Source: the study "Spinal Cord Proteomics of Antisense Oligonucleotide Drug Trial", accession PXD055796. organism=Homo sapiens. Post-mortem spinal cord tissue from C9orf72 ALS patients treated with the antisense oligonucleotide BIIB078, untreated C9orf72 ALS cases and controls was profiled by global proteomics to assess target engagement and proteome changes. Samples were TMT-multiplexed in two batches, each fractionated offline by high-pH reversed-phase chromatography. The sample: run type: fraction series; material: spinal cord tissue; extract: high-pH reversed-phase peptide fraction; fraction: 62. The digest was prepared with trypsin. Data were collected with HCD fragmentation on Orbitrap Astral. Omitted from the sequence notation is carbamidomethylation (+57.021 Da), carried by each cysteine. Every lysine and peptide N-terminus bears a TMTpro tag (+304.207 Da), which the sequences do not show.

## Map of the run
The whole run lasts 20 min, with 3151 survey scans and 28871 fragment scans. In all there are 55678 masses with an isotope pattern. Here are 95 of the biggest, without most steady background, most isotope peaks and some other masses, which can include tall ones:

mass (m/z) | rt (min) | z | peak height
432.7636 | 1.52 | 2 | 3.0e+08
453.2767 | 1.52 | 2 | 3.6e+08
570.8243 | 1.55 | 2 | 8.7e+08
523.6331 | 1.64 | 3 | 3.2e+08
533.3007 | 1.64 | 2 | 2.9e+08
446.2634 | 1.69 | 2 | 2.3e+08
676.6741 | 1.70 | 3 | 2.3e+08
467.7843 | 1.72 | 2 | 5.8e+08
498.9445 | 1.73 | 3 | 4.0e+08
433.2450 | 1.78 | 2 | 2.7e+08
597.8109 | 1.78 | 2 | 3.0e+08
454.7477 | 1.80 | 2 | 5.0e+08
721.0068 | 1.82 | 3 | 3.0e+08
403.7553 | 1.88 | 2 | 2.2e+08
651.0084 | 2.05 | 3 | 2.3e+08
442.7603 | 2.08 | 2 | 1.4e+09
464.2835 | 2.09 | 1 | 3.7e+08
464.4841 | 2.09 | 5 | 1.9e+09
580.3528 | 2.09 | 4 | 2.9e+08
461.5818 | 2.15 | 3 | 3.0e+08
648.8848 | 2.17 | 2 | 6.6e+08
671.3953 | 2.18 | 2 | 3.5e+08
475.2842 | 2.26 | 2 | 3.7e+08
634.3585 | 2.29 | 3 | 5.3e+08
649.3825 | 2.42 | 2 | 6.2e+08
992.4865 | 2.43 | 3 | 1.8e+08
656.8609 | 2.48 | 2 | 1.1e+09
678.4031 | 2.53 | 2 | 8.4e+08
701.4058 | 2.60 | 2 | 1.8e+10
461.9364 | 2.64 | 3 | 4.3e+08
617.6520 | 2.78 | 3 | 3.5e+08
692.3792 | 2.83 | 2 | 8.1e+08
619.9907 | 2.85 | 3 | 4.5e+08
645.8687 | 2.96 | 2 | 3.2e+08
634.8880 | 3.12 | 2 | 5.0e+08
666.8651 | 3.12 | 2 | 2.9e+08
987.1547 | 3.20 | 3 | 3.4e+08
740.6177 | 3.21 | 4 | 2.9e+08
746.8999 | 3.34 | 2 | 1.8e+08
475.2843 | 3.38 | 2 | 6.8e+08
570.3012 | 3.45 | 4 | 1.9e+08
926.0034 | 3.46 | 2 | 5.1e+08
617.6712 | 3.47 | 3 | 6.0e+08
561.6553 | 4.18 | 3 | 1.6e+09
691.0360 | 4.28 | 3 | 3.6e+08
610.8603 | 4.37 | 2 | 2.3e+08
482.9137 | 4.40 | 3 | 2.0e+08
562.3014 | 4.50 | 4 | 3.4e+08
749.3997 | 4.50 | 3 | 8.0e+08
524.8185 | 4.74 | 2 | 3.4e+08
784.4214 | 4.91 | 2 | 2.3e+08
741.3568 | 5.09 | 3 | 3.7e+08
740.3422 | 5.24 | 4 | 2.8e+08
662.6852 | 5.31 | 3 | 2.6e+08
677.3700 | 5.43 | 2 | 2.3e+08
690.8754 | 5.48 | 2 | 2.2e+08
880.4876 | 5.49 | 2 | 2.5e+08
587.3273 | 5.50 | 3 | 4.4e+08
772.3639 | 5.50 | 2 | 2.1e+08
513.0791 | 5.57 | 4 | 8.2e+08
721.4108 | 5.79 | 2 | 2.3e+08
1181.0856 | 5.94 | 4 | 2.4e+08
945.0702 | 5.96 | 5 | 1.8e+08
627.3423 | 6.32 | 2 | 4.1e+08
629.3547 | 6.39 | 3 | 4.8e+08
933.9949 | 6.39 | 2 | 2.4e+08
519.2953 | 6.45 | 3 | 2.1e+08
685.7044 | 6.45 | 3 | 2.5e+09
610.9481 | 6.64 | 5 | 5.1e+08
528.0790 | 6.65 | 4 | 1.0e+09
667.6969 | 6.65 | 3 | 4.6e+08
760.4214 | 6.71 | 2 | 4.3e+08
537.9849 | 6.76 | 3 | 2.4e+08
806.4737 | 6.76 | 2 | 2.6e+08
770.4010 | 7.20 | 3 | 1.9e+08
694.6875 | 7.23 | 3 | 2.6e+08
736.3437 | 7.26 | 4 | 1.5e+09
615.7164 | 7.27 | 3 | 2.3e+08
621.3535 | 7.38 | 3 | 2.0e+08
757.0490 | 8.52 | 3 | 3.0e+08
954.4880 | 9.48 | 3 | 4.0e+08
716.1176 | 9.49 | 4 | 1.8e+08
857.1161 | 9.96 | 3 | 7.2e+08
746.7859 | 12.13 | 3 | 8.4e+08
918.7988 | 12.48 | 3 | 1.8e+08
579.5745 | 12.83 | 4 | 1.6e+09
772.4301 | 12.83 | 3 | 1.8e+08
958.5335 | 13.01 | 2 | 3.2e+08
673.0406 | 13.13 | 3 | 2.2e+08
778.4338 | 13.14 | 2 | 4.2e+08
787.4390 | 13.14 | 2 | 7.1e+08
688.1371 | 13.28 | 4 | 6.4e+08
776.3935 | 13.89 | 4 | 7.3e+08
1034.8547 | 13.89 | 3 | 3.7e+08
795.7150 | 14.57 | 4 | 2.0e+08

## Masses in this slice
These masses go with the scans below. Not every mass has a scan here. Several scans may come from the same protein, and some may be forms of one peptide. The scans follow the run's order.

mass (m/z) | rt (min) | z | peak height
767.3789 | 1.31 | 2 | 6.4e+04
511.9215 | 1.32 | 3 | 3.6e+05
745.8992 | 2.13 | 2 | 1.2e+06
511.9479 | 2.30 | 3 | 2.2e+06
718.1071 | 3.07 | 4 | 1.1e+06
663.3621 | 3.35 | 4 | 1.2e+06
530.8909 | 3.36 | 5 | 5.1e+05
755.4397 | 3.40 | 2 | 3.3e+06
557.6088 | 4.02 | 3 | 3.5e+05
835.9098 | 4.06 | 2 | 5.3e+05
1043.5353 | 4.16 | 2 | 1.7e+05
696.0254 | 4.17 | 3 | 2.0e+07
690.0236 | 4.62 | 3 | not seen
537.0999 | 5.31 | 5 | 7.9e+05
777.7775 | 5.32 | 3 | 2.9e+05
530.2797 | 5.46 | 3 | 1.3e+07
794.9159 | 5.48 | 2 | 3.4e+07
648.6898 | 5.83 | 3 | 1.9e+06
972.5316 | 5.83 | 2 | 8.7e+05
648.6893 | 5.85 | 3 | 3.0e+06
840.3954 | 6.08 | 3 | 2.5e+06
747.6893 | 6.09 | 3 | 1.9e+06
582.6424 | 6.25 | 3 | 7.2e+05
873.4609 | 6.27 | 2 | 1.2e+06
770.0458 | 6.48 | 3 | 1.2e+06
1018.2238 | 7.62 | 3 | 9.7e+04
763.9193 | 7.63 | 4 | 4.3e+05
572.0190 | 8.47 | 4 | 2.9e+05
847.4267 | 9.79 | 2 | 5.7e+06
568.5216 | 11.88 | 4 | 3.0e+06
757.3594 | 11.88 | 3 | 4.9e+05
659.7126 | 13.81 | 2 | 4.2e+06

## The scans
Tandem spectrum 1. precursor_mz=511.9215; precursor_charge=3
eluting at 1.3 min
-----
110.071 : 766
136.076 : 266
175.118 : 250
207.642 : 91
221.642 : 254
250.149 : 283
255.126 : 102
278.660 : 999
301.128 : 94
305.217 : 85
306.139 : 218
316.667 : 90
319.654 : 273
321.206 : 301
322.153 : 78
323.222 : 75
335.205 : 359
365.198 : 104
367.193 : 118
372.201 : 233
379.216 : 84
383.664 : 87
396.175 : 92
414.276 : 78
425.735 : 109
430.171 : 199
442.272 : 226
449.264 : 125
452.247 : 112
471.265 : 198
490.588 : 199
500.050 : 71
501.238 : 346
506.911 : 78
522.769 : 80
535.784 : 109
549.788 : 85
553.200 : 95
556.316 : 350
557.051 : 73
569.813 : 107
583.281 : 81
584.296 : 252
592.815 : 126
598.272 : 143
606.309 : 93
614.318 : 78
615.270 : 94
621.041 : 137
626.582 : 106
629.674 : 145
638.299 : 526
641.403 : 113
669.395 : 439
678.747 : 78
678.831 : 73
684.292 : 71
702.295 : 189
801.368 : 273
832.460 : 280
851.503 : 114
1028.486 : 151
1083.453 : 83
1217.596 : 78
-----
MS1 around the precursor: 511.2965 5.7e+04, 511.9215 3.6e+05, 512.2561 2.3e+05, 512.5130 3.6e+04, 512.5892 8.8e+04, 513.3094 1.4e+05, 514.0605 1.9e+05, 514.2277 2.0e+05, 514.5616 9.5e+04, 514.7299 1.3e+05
Peptide call: HGGLYHENM[Oxidation]R, probability 0.99
Protein: Complement factor H (CFH, P08603)
Fragment annotation: b3++ 278.660; immonium H 110.071; y5-CH4SO 638.299; b4 669.395; b4++ 335.205; b3 556.316; y4-CH4SO 501.238; b2++ 250.149; b5 832.460; immonium Y 136.076; b1++ 221.642; y1 175.118; b1 442.272; parent-CH4SO+++ 490.588; int. YHE 430.171; y5 702.295; y9-CH4SO 1028.486; a4 641.403; int. YH 301.128; b7++ 549.788; y2 322.153; a1 414.276; y5-H2O 684.292

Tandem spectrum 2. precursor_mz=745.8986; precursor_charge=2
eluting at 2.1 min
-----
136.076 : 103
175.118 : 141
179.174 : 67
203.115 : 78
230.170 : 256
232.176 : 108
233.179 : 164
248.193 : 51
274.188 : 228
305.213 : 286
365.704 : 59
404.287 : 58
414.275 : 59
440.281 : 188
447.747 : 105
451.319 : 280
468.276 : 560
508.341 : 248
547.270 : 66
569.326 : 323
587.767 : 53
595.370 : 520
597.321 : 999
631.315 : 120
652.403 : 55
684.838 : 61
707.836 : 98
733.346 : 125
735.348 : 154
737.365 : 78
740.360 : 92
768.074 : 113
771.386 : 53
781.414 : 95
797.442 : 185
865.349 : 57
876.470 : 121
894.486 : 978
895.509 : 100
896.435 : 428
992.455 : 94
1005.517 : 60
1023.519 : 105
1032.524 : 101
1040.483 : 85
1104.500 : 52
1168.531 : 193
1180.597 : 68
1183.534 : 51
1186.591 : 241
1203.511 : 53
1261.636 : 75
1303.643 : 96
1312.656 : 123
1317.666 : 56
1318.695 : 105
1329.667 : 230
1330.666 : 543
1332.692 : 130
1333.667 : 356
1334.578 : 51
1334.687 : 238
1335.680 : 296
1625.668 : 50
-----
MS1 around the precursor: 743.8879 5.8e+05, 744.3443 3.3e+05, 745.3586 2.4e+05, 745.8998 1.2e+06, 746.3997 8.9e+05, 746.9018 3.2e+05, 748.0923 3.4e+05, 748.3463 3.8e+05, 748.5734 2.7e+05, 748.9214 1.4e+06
Peptide call: YEPSDSGK, probability 0.99
Protein: 1-phosphatidylinositol 4,5-bisphosphate phosphodiesterase delta-4 (PLCD4, Q9BRC7)
Fragment annotation: b2 597.321; y6 894.486; b1 468.276; y3 595.370; b5 896.435; a2 569.326; intact tag 305.213; y1 451.319; y2 508.341; a1 440.281; y5 797.442; y6-H2O 876.470; y6++ 447.747; y7 1023.519; immonium Y 136.076; b4 781.414; b7 1040.483; y7-H2O 1005.517

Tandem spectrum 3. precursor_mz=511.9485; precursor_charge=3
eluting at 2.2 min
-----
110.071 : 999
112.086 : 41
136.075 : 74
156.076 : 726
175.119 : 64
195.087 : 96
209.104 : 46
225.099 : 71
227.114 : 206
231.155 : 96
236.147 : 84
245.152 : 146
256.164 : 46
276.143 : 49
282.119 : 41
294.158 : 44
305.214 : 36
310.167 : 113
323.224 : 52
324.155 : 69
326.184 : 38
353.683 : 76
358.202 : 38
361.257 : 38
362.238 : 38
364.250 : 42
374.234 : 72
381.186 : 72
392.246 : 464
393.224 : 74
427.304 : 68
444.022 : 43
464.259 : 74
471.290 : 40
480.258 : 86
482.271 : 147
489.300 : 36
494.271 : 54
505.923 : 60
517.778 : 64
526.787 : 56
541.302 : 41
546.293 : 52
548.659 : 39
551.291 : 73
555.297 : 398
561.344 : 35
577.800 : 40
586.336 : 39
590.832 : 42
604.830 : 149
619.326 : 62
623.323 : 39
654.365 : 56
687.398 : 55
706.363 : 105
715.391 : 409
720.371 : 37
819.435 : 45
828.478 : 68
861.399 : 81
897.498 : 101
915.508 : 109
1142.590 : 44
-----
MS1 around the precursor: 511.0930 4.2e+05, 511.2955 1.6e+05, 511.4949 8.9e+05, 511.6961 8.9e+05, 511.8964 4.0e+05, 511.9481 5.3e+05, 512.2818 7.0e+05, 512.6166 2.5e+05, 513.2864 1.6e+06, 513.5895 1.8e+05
Peptide call: SPPEISHGVVAH, probability 0.99
Protein: Complement factor H (CFH, P08603)
Fragment annotation: immonium H 110.071; y1 156.076; b1 392.246; b4 715.391; b8++ 555.297; y2 227.114; b9++ 604.830; y5 482.271; y6++ 310.167; b6 915.508; y7 706.363; b6-H2O 897.498; int. HG 195.087; y7++ 353.683; int. HGVV 393.224; int. SHGV 381.186; int. SH 225.099; int. PPE 324.155; b5 828.478; b7-H2O++ 517.778; y6 619.326; b10++ 654.365; b7++ 526.787; a4 687.398; b8-H2O++ 546.293; y2-H2O 209.104; int. GVV 256.164; y8 819.435; y11 1142.590; int. HGV 294.158; a1 364.250; int. SHG 282.119; b2-H2O 471.290; y3 326.184; intact tag 305.214; b2 489.300

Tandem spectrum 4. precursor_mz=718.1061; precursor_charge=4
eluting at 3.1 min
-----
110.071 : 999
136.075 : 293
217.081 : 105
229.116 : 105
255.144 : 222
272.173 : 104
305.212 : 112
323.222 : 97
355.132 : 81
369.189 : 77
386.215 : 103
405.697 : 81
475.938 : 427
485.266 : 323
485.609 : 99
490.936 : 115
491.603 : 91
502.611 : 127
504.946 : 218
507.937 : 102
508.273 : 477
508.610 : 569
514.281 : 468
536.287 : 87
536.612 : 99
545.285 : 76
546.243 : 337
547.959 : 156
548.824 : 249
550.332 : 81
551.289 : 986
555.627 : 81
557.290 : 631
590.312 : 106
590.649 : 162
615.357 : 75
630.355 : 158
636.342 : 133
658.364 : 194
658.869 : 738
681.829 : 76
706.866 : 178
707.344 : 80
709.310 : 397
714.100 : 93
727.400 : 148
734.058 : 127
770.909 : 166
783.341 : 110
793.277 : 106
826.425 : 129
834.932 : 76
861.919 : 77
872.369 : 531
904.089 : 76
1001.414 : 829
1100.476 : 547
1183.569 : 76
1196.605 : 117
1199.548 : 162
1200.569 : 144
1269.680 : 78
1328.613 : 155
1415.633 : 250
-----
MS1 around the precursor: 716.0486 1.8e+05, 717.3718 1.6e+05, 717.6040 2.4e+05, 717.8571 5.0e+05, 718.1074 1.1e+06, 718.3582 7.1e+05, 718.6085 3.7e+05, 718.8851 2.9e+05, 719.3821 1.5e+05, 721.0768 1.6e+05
Peptide call: TKEEYGHSEVVEYYCNPR as its M+1 isotope, probability 0.99
Protein: Complement factor H (CFH, P08603)
Fragment annotation: immonium H 110.071; y7 1001.414; b6++ 658.869; b9+++ 557.290; y8 1100.476; y6 872.369; b8+++ 514.281; y5 709.310; y4 546.243; b7+++ 485.266; immonium Y 136.075; y11 1415.633; b4++ 548.824; y2-NH3 255.144; b8++ 770.909; b10+++ iso1 590.649; y9 1199.548; b5++ 630.355; y10 1328.613; b7++ 727.400; b9-H2O++ 826.425; intact tag 305.212; b10+++ 590.312; int. EV 229.116; int. SE 217.081; y2 272.173; y3 386.215; y3-NH3 369.189

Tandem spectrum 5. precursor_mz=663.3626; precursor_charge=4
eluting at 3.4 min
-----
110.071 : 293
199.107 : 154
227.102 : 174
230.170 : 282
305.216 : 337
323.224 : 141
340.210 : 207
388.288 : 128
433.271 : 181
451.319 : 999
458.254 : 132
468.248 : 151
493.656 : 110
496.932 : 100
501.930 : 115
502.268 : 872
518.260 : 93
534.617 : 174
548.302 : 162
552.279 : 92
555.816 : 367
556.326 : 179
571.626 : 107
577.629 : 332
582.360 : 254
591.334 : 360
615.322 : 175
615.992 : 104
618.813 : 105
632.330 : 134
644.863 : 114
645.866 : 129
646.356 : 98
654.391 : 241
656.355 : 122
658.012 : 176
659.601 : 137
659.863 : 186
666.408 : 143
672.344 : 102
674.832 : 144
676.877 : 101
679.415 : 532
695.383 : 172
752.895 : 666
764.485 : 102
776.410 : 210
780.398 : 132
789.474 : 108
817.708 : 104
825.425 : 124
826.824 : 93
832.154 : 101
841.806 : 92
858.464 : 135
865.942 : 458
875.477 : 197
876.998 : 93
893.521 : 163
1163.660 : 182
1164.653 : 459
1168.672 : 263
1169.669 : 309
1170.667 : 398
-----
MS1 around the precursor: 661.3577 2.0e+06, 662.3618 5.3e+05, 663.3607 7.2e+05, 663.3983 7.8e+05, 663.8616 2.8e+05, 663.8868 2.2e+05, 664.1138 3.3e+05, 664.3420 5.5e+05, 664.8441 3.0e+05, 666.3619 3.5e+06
Peptide call: EKEDAHADPEIQPMK, probability 0.99
Protein: Neuronal cell adhesion molecule (NRCAM, Q92823)
Fragment annotation: y1 451.319; b8+++ 502.268; b8++ 752.895; y3 679.415; b10++ 865.942; b4++ 555.816; b5++ 591.334; intact tag 305.216; b10+++ 577.629; immonium H 110.071; y2 582.360; y3++ 340.210; b6++ 659.863; b5-H2O 1163.660; b12+++ 658.012; b11+++ 615.322; b9+++ 534.617; int. PE 227.102; b7++ 695.383; int. PE-CO 199.107

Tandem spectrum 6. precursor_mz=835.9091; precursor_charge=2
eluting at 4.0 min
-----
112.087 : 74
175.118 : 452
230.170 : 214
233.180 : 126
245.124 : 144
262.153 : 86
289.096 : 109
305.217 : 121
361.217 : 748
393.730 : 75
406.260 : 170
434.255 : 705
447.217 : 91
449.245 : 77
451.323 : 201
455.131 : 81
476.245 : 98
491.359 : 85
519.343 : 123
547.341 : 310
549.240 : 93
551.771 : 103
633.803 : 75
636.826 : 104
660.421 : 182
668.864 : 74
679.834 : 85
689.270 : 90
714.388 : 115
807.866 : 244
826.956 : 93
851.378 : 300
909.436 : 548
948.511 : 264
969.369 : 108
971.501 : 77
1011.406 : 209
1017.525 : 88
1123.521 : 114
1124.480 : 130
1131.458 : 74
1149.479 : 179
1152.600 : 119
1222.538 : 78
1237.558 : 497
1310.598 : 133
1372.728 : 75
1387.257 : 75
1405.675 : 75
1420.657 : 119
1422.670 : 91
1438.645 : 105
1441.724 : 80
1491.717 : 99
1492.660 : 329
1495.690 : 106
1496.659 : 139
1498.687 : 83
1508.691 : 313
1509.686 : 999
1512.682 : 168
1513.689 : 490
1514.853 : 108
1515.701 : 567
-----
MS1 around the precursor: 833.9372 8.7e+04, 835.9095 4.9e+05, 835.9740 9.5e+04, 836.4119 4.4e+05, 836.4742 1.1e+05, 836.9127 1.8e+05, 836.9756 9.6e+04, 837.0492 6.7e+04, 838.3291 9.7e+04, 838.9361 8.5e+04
Peptide call: ELICGACSDVSR, probability 0.99
Protein: E3 ubiquitin-protein ligase MYCBP2 (MYCBP2, O75592)
Fragment annotation: y3 361.217; b1 434.255; y11 1237.558; y1 175.118; b2 547.341; y8 851.378; b6 948.511; y9 1011.406; b3 660.421; a1 406.260; y2-NH3 245.124; b9 1310.598; y10 1124.480; a2 519.343; int. CGA 289.096; y4 476.245; y2 262.153; immonium R-NH3 112.087

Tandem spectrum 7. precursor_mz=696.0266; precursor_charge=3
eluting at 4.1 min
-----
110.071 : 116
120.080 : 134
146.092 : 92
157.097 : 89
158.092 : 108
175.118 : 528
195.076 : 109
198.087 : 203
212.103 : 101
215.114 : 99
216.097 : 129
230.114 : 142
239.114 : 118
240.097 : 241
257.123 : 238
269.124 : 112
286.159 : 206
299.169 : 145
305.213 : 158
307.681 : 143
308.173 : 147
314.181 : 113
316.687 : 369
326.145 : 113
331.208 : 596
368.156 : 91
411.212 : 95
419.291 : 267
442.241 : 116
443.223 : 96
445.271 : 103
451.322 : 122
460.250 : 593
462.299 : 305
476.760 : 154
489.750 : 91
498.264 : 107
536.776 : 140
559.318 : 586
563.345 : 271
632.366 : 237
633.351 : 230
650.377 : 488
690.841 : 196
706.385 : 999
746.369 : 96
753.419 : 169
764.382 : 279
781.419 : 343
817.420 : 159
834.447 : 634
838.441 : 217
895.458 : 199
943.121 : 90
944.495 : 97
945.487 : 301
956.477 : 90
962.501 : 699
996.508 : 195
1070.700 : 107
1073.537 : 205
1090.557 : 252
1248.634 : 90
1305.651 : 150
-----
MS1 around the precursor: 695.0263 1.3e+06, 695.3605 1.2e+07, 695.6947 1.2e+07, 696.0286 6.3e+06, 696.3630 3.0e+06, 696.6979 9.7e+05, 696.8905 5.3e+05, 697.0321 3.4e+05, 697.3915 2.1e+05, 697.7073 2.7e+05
Peptide call: R[Deamidated]TSMGGTQQQFVEGVR, probability 0.90
Protein: Catenin beta-1 (CTNNB1, P35222)
Fragment annotation: y6 706.385; y8 962.501; y7 834.447; y3 331.208; y4 460.250; y5 559.318; y1 175.118; b3 650.377; b3-H2O++ 316.687; b4 781.419; b1 462.299; b11++ 764.382; b2 563.345; y9 1090.557; int. QQ 257.123; b3-H2O 632.366; b3-NH3 633.351; b5 838.441; y9-NH3 1073.537; int. GGT-H2O 198.087; b6 895.458; b10++ 690.841; b7 996.508; a4 753.419; y7-NH3 817.420; intact tag 305.213; y12 1305.651; int. TQ 230.114; y9-H2O++ 536.776; immonium F 120.080; int. GGT 216.097; y4-H2O 442.241; y3-NH3 314.181; y1-NH3 158.092; int. TQ-H2O 212.103; y8-H2O 944.495; y4-NH3 443.223; b5-NH3++ 411.212; b7-H2O++ 489.750; b15++ 956.477; y11 1248.634; int. GV 157.097

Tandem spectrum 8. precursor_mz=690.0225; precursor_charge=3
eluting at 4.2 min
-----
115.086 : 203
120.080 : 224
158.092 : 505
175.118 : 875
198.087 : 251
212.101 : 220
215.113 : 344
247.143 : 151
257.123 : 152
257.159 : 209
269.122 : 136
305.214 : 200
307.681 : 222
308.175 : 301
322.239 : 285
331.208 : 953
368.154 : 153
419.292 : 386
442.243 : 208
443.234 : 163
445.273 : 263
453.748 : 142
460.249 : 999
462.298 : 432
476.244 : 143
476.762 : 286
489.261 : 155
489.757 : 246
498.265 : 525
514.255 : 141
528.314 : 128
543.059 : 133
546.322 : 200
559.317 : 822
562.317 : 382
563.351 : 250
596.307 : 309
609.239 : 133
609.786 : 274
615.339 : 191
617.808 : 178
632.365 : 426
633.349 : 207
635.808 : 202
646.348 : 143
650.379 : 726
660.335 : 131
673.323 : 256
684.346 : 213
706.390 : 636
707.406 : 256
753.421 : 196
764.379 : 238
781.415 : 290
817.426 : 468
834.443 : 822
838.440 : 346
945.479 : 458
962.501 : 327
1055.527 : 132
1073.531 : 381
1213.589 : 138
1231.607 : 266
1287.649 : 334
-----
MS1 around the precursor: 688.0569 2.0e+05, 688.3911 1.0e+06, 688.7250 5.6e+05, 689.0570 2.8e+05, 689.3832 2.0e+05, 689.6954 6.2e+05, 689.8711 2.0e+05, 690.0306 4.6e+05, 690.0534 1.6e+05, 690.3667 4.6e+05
Peptide call: unidentified

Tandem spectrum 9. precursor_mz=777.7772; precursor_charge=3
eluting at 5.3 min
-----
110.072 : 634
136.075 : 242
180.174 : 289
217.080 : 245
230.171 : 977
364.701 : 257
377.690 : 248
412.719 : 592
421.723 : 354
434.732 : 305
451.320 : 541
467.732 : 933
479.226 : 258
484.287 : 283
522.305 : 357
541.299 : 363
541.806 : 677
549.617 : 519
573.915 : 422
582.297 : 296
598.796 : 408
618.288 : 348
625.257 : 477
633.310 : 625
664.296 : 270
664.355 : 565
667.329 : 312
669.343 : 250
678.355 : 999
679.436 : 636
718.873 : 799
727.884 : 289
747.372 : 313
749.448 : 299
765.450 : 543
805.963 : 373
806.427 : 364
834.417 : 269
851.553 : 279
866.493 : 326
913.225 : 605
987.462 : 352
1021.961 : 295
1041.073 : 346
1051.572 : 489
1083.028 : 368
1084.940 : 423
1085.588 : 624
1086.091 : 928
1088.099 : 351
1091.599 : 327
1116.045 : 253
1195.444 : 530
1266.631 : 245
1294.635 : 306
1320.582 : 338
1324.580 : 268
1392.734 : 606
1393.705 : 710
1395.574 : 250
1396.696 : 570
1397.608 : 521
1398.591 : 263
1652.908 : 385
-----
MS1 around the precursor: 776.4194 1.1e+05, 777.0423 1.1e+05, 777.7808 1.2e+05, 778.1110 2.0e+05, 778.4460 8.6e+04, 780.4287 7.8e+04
Peptide call: KN[Deamidated]DDGDTVVVVEK, probability 0.95
Protein: Syntaxin-2 (STX2, P32856)
Fragment annotation: b7++ 678.355; b4++ 541.806; y3 679.436; y1 451.320; b10 1652.908; b8++ 727.884; b3++ 484.287; b7-H2O++ 669.343

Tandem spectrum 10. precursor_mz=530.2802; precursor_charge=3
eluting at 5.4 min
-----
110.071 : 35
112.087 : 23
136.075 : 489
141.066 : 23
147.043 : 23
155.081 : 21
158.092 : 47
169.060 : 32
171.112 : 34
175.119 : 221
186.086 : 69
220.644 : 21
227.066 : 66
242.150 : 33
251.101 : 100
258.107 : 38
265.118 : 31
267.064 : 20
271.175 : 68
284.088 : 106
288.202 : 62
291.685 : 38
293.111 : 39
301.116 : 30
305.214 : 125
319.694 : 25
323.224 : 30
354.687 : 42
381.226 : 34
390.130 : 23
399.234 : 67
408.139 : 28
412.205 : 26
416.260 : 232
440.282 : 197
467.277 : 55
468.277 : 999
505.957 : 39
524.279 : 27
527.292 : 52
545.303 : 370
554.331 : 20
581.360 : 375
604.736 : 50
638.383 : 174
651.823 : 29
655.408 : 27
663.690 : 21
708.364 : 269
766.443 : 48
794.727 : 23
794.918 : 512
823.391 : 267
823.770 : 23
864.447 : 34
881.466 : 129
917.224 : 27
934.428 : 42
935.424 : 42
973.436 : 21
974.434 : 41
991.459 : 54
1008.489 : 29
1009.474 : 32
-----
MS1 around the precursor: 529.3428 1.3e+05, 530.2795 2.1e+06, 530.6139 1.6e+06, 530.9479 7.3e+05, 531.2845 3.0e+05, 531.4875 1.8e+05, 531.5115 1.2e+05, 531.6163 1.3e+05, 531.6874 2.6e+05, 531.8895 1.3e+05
Peptide call: YLGQDYEQLR, probability 0.99
Protein: Calpain-1 catalytic subunit (CAPN1, P07384)
Fragment annotation: b1 468.277; parent++ 794.918; immonium Y 136.075; b2 581.360; y4 545.303; y5 708.364; y6 823.391; y3 416.260; y1 175.119; a1 440.282; b3 638.383; b5 881.466; intact tag 305.214; int. GQ 186.086; y2-NH3 271.175; y3-NH3 399.234; y2 288.202; y4-H2O 527.292; b4 766.443; y1-NH3 158.092; y7-NH3 iso1 935.424; y7-NH3 934.428; y5++ 354.687; int. YE 293.111; int. EQ 258.107; int. LG 171.112; b5-NH3 864.447; int. QL 242.150; int. YE-CO 265.118; int. GQD 301.116; int. DYE 408.139; parent-H2O+++ 524.279; immonium R-NH3 112.087; int. DYE-H2O 390.130

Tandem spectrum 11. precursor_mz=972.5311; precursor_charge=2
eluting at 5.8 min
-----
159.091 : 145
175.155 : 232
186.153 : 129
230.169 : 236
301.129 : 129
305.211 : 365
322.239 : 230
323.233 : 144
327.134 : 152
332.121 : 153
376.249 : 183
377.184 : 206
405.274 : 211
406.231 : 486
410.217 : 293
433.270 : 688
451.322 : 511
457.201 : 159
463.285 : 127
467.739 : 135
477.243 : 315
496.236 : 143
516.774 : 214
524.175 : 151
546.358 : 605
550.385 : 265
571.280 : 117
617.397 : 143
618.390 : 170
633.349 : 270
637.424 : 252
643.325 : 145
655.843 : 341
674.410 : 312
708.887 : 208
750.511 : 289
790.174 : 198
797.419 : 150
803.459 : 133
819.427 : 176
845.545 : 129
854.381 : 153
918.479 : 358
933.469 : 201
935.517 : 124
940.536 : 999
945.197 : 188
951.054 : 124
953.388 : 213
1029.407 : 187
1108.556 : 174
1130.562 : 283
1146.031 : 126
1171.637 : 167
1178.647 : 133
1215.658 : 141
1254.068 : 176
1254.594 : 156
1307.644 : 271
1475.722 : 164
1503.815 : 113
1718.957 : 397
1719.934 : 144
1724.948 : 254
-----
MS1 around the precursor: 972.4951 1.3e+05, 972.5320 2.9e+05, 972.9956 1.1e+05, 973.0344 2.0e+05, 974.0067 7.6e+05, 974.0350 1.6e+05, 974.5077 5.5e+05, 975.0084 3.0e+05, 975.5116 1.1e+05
Peptide call: QLAGEDM[Oxidation]EISVK, probability 0.99
Protein: Calpain-1 catalytic subunit (CAPN1, P07384)
Fragment annotation: parent-CH4SO++ 940.536; b1 433.270; b2 546.358; y1 451.322; b6 918.479; b4 674.410; y4 750.511; b8-CH4SO 1130.562; b9 1307.644; y2 550.385; y3 637.424; a1 405.274; b11-H2O 1475.722; b3 617.397; b5 803.459

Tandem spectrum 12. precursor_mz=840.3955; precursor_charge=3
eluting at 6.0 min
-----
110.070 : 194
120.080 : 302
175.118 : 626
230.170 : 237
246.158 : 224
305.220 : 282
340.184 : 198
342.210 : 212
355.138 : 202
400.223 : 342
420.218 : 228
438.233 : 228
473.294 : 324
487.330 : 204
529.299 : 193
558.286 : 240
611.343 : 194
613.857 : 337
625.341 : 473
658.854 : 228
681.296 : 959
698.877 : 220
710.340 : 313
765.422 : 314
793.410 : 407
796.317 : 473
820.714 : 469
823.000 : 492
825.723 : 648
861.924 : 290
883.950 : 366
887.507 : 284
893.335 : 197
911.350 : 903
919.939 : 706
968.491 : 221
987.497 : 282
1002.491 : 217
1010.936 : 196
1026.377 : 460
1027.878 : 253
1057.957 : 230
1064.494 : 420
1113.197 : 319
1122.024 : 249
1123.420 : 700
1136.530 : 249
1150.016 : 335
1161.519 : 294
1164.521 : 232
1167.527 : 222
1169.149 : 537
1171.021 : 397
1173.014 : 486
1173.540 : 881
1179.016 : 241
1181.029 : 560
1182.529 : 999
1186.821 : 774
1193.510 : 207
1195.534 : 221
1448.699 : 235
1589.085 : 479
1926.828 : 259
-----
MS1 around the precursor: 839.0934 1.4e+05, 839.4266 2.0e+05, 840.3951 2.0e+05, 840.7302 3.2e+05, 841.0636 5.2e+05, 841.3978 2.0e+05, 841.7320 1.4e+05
Peptide call: SAGSRPLEFFPDDDCTSSAR, probability 0.99
Protein: C-Jun-amino-terminal kinase-interacting protein 3 (MAPK8IP3, Q9UPT6)
Fragment annotation: y6 681.296; y8 911.350; b14++ 919.939; y10 1123.420; y1 175.118; b19++ 1173.014; b9++ 625.341; y7 796.317; y9 1026.377; immonium F 120.080; b19-NH3++ 1164.521; y4 420.218; y2 246.158; b10++ 698.877; int. PLE 340.184; y8-H2O 893.335

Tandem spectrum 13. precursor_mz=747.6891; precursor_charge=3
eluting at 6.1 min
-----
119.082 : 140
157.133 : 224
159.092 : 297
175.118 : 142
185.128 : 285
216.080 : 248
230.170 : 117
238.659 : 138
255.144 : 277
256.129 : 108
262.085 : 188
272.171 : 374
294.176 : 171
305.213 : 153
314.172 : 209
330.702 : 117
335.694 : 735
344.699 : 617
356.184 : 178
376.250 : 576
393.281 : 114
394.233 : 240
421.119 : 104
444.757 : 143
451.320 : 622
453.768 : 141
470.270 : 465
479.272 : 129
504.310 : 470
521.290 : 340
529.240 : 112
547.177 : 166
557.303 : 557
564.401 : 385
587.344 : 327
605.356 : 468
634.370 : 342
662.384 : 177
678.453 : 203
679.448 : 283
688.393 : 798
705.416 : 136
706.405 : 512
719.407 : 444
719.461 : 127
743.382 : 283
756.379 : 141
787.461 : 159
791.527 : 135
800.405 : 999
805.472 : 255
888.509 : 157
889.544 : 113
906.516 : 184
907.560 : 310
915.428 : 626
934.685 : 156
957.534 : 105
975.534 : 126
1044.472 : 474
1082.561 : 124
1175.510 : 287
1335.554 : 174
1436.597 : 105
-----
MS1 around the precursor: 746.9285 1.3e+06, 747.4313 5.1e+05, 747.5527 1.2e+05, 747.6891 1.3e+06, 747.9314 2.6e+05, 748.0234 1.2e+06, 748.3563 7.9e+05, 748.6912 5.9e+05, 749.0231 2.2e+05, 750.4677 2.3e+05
Peptide call: AQTTVTCMEN[Deamidated]GWSPTPR, probability 0.99
Protein: Complement factor H (CFH, P08603)
Fragment annotation: y7 800.405; b4-H2O 688.393; y8 915.428; b1 376.250; y5 557.303; b4 706.405; y9 1044.472; b2 504.310; b3 605.356; y4 470.270; y2 272.171; b3-H2O 587.344; immonium W 159.092; y10 1175.510; y6 743.382; y2-NH3 255.144; b5 805.472; int. TC 262.085; b6 906.516; y11 1335.554; b5-H2O 787.461; b6-H2O 888.509; intact tag 305.213; y1 175.118; y12 1436.597; int. CME 421.119

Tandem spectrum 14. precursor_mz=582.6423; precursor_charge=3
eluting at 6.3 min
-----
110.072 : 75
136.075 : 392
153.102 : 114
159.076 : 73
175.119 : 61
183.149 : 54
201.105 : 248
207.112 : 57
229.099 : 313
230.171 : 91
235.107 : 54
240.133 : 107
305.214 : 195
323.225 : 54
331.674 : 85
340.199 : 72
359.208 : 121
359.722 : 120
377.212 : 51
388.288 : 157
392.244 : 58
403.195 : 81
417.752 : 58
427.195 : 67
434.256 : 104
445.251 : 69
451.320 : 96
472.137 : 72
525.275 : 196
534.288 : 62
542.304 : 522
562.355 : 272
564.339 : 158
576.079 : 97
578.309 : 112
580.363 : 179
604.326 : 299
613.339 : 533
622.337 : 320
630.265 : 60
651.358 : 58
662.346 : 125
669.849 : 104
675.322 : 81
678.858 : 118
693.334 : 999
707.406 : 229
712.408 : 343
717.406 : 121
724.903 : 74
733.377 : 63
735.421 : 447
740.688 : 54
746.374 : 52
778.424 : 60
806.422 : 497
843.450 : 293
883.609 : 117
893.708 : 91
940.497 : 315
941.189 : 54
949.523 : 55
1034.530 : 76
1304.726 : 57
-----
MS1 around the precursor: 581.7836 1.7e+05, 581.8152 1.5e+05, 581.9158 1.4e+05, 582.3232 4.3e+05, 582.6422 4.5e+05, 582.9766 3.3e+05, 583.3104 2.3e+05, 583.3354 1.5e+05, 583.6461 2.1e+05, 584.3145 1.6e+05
Peptide call: SGEDLPMVAPGNVR, probability 0.99
Protein: Neuronal cell adhesion molecule (NRCAM, Q92823)
Fragment annotation: b4 693.334; y6 613.339; y5 542.304; b5 806.422; y7 712.408; y9 940.497; y8 843.450; y5-NH3 525.275; intact tag 305.214; b3 578.309; b4-H2O 675.322; y4 445.251; y1 175.119; a5 778.424; b1 392.244

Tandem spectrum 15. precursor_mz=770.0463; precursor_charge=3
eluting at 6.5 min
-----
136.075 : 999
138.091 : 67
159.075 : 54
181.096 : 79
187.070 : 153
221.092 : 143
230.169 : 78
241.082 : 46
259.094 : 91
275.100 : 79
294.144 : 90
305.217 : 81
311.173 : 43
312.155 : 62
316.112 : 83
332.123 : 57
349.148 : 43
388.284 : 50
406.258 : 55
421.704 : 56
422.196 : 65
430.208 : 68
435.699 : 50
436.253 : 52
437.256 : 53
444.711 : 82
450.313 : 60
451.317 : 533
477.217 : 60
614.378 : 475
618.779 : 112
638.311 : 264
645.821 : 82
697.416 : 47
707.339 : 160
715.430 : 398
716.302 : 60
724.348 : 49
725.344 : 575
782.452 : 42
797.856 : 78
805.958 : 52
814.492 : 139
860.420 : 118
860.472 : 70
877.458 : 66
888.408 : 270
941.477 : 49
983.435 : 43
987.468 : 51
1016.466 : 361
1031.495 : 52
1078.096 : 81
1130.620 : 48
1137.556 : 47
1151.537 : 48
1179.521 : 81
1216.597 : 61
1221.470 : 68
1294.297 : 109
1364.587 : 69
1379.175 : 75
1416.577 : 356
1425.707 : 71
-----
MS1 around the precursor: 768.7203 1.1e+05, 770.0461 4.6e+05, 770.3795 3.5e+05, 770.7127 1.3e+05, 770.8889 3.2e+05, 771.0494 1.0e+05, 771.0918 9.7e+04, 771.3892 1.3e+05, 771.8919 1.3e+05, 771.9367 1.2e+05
Peptide call: MSDSYQYGEEVTYK, probability 0.99
Protein: Complement factor H (CFH, P08603)
Fragment annotation: immonium Y 136.075; b4 725.344; y1 451.317; y2 614.378; y3 715.430; b6 1016.466; b5 888.408; b3 638.311; b4-H2O 707.339; int. GE 187.070; int. YG 221.092; y4 814.492; int. GEE 316.112; b7 1179.521; int. GE-CO 159.075; b1 436.253; a7 1151.537; y3-H2O 697.416; int. QYG 349.148

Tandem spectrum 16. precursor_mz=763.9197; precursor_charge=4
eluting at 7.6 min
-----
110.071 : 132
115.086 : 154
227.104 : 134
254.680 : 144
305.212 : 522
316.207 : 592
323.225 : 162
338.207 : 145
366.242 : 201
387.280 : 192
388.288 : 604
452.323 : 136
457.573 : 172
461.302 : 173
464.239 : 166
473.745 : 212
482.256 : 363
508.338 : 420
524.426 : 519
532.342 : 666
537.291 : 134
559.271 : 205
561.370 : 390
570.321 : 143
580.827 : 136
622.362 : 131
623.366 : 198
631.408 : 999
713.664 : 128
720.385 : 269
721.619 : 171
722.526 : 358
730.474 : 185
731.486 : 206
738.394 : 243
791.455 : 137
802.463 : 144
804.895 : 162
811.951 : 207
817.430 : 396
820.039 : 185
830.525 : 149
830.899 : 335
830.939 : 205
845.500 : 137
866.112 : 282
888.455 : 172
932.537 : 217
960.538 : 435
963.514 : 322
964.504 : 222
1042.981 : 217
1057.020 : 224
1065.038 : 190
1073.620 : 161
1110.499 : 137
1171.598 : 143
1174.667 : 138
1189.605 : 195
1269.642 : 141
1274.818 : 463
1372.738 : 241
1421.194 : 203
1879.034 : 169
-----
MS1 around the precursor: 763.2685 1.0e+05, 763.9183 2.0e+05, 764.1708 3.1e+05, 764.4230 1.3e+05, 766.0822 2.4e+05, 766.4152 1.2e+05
Peptide call: NIVVDDITEQKPEPQDDGK, probability 0.99
Protein: Ribosomal biogenesis protein LAS1L (LAS1L, Q9Y4W2)
Fragment annotation: b3 631.408; b2 532.342; intact tag 305.212; b6 960.538; y2 508.338; y6++ 482.256; y6 963.514; y4-H2O 720.385; y4 738.394; b11++ 932.537; y6-NH3++ 473.745; y3 623.366; y8 1189.605; b4 730.474; y11 1879.034; b7 1073.620; y9-H2O++ 802.463; y8-H2O 1171.598; b8 1174.667; b5 845.500; int. TEQK 791.455

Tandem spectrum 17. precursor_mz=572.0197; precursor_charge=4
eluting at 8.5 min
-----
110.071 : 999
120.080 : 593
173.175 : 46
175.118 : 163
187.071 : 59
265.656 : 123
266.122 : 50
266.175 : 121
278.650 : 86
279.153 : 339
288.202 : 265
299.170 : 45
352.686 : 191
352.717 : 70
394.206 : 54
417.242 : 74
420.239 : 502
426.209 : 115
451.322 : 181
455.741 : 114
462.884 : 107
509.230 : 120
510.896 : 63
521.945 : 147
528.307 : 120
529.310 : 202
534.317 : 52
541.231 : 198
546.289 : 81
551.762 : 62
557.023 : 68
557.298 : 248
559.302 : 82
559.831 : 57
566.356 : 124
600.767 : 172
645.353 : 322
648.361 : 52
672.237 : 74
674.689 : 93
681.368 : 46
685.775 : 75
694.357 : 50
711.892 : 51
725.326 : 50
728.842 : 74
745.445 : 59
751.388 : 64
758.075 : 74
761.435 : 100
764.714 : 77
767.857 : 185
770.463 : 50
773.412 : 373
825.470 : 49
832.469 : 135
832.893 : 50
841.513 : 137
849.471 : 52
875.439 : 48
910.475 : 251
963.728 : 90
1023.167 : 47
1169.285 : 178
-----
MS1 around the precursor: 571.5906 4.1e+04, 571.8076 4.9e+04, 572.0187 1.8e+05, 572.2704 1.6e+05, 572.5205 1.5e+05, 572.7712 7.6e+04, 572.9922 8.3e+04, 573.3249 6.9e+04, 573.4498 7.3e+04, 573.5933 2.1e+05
Peptide call: DHFM[Oxidation]DDFFHQVEEIR, probability 0.99
Protein: Syntaxin-2 (STX2, P32856)
Fragment annotation: immonium H 110.071; immonium F 120.080; b1 420.239; y6 773.412; b2++ 279.153; y5 645.353; y2 288.202; y7 910.475; b2 557.298; a2 529.310; b6++ 541.231; b3++ 352.686; y1 175.118; b4++ 426.209; y7++ 455.741; y4 546.289; y3 417.242; int. HQ 266.122

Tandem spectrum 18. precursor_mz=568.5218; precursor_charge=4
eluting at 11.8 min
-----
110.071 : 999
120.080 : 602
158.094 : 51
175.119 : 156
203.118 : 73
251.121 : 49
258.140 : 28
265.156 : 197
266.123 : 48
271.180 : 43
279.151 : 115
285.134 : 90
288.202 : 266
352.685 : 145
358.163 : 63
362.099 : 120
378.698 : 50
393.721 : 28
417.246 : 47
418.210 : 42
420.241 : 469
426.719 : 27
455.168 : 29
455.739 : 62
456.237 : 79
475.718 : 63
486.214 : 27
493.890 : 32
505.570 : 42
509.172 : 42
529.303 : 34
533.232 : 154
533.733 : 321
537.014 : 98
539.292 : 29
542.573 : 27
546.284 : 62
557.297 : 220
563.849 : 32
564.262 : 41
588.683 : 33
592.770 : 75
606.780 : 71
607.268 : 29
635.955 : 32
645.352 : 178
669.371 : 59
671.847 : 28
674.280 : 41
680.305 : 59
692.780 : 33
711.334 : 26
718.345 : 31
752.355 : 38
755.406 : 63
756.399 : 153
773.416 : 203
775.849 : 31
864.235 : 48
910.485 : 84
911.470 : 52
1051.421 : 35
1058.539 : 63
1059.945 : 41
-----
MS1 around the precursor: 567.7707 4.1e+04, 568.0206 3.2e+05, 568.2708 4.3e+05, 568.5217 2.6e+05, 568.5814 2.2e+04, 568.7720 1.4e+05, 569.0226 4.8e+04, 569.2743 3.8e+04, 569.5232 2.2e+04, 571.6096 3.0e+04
Peptide call: DHFMDDFFHQVEEIR as its M+2 isotope, probability 0.99
Protein: Syntaxin-2 (STX2, P32856)
Fragment annotation: immonium H 110.071; immonium F 120.080; b1 420.241; b6++ iso1 533.733; y2 288.202; b2 557.297; y6 773.416; y5 645.352; y1 175.119; b6++ 533.232; y6-NH3 756.399; b3++ 352.685; int. MDD 362.099; b2++ 279.151; int. HF 285.134; y7 910.485; y7++ iso1 456.237; b7++ 606.780; y6-H2O 755.406; int. VEE 358.163; b5++ 475.718; y7++ 455.739; y4 546.284; b8++ 680.305; y1-NH3 158.094; y6-NH3++ 378.698; int. HQ 266.123; y3 417.246; y2-NH3 271.180; b4++ 418.210; int. FMDD 509.172; a2 529.303; b2-H2O 539.292; int. QVEE 486.214

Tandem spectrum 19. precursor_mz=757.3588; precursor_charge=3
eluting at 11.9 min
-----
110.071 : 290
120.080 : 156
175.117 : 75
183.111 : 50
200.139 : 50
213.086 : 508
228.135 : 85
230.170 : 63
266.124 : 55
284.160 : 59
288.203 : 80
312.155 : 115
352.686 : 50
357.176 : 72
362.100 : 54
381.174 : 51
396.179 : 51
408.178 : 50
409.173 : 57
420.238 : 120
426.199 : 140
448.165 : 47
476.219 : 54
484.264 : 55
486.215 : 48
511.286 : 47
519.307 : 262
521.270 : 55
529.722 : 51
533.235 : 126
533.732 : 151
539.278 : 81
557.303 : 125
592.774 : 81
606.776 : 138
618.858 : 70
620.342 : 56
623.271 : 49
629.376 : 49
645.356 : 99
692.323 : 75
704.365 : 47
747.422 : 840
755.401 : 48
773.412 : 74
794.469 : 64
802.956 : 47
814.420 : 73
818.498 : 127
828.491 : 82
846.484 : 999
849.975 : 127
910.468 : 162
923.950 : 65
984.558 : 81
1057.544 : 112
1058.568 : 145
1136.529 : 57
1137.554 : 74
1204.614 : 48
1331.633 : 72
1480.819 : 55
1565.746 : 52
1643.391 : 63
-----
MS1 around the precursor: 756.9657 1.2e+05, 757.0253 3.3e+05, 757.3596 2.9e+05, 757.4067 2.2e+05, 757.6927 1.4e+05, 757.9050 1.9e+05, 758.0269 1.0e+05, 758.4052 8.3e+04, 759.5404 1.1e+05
Peptide call: DHFMDDFFHQVEEIR as its M+1 isotope, probability 0.99
Protein: Syntaxin-2 (STX2, P32856)
Fragment annotation: immonium H 110.071; y7 910.468; immonium F 120.080; b6++ iso1 533.732; b7++ 606.776; b6++ 533.235; b2 557.303; b1 420.238; y8 1057.544; y5 645.356; y2 288.203; y1 175.117; y6 773.412; int. QVE 357.176; int. MDD 362.100; b3++ 352.686; y6-H2O 755.401; int. QVEE 486.215; y9 1204.614; b3 704.365

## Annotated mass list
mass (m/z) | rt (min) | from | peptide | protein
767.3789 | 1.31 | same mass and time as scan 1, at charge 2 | HGGLYHENM[Oxidation]R | CFH
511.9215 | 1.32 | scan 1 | HGGLYHENM[Oxidation]R | CFH
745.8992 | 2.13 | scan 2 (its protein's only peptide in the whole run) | YEPSDSGK | PLCD4 (rests on one peptide)
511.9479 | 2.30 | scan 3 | SPPEISHGVVAH | CFH
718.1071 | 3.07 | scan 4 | TKEEYGHSEVVEYYCNPR as its M+1 isotope | CFH
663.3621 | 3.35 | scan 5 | EKEDAHADPEIQPMK | NRCAM
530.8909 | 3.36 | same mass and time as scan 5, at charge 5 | EKEDAHADPEIQPMK | NRCAM
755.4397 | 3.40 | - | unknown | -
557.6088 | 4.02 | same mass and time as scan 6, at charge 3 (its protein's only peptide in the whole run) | ELICGACSDVSR | MYCBP2 (rests on one peptide)
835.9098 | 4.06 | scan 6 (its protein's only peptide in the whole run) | ELICGACSDVSR | MYCBP2 (rests on one peptide)
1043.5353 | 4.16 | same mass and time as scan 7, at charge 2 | R[Deamidated]TSMGGTQQQFVEGVR | CTNNB1
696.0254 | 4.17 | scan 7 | R[Deamidated]TSMGGTQQQFVEGVR | CTNNB1
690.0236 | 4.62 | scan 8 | unknown | -
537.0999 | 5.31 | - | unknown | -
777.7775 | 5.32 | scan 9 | KN[Deamidated]DDGDTVVVVEK | STX2
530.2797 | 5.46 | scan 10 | YLGQDYEQLR | CAPN1
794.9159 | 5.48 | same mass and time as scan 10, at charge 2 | YLGQDYEQLR | CAPN1
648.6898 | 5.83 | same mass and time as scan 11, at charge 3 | QLAGEDM[Oxidation]EISVK | CAPN1
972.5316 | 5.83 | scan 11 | QLAGEDM[Oxidation]EISVK | CAPN1
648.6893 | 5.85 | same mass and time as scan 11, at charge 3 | QLAGEDM[Oxidation]EISVK | CAPN1
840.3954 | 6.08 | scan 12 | SAGSRPLEFFPDDDCTSSAR | MAPK8IP3
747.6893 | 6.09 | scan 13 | AQTTVTCMEN[Deamidated]GWSPTPR | CFH
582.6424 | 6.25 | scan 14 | SGEDLPMVAPGNVR | NRCAM
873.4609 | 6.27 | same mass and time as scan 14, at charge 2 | SGEDLPMVAPGNVR | NRCAM
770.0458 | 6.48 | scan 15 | MSDSYQYGEEVTYK | CFH
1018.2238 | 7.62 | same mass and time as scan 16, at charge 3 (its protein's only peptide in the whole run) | NIVVDDITEQKPEPQDDGK | LAS1L (rests on one peptide)
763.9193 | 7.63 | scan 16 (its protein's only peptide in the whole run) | NIVVDDITEQKPEPQDDGK | LAS1L (rests on one peptide)
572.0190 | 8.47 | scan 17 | DHFM[Oxidation]DDFFHQVEEIR | STX2
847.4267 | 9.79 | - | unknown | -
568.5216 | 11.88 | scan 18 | DHFMDDFFHQVEEIR as its M+2 isotope | STX2
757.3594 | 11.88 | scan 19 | DHFMDDFFHQVEEIR as its M+1 isotope | STX2
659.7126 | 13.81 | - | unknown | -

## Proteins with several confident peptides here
- Scans 1, 3, 4, 13 and 15: 5 peptides of Complement factor H (CFH, P08603). These scans cover residues 332-341, 425-441, 645-662 and 933-958 of its 1231 residues.
- Scans 5 and 14: 2 peptides of Neuronal cell adhesion molecule (NRCAM, Q92823). These scans cover residues 840-853 and 1202-1216 of its 1304 residues.
- Scans 9, 17, 18 and 19: 2 peptides of Syntaxin-2 (STX2, P32856). These scans cover residues 13-40 of its 288 residues.
- Scans 10 and 11: 2 peptides of Calpain-1 catalytic subunit (CAPN1, P07384). These scans cover residues 37-46 and 553-564 of its 714 residues.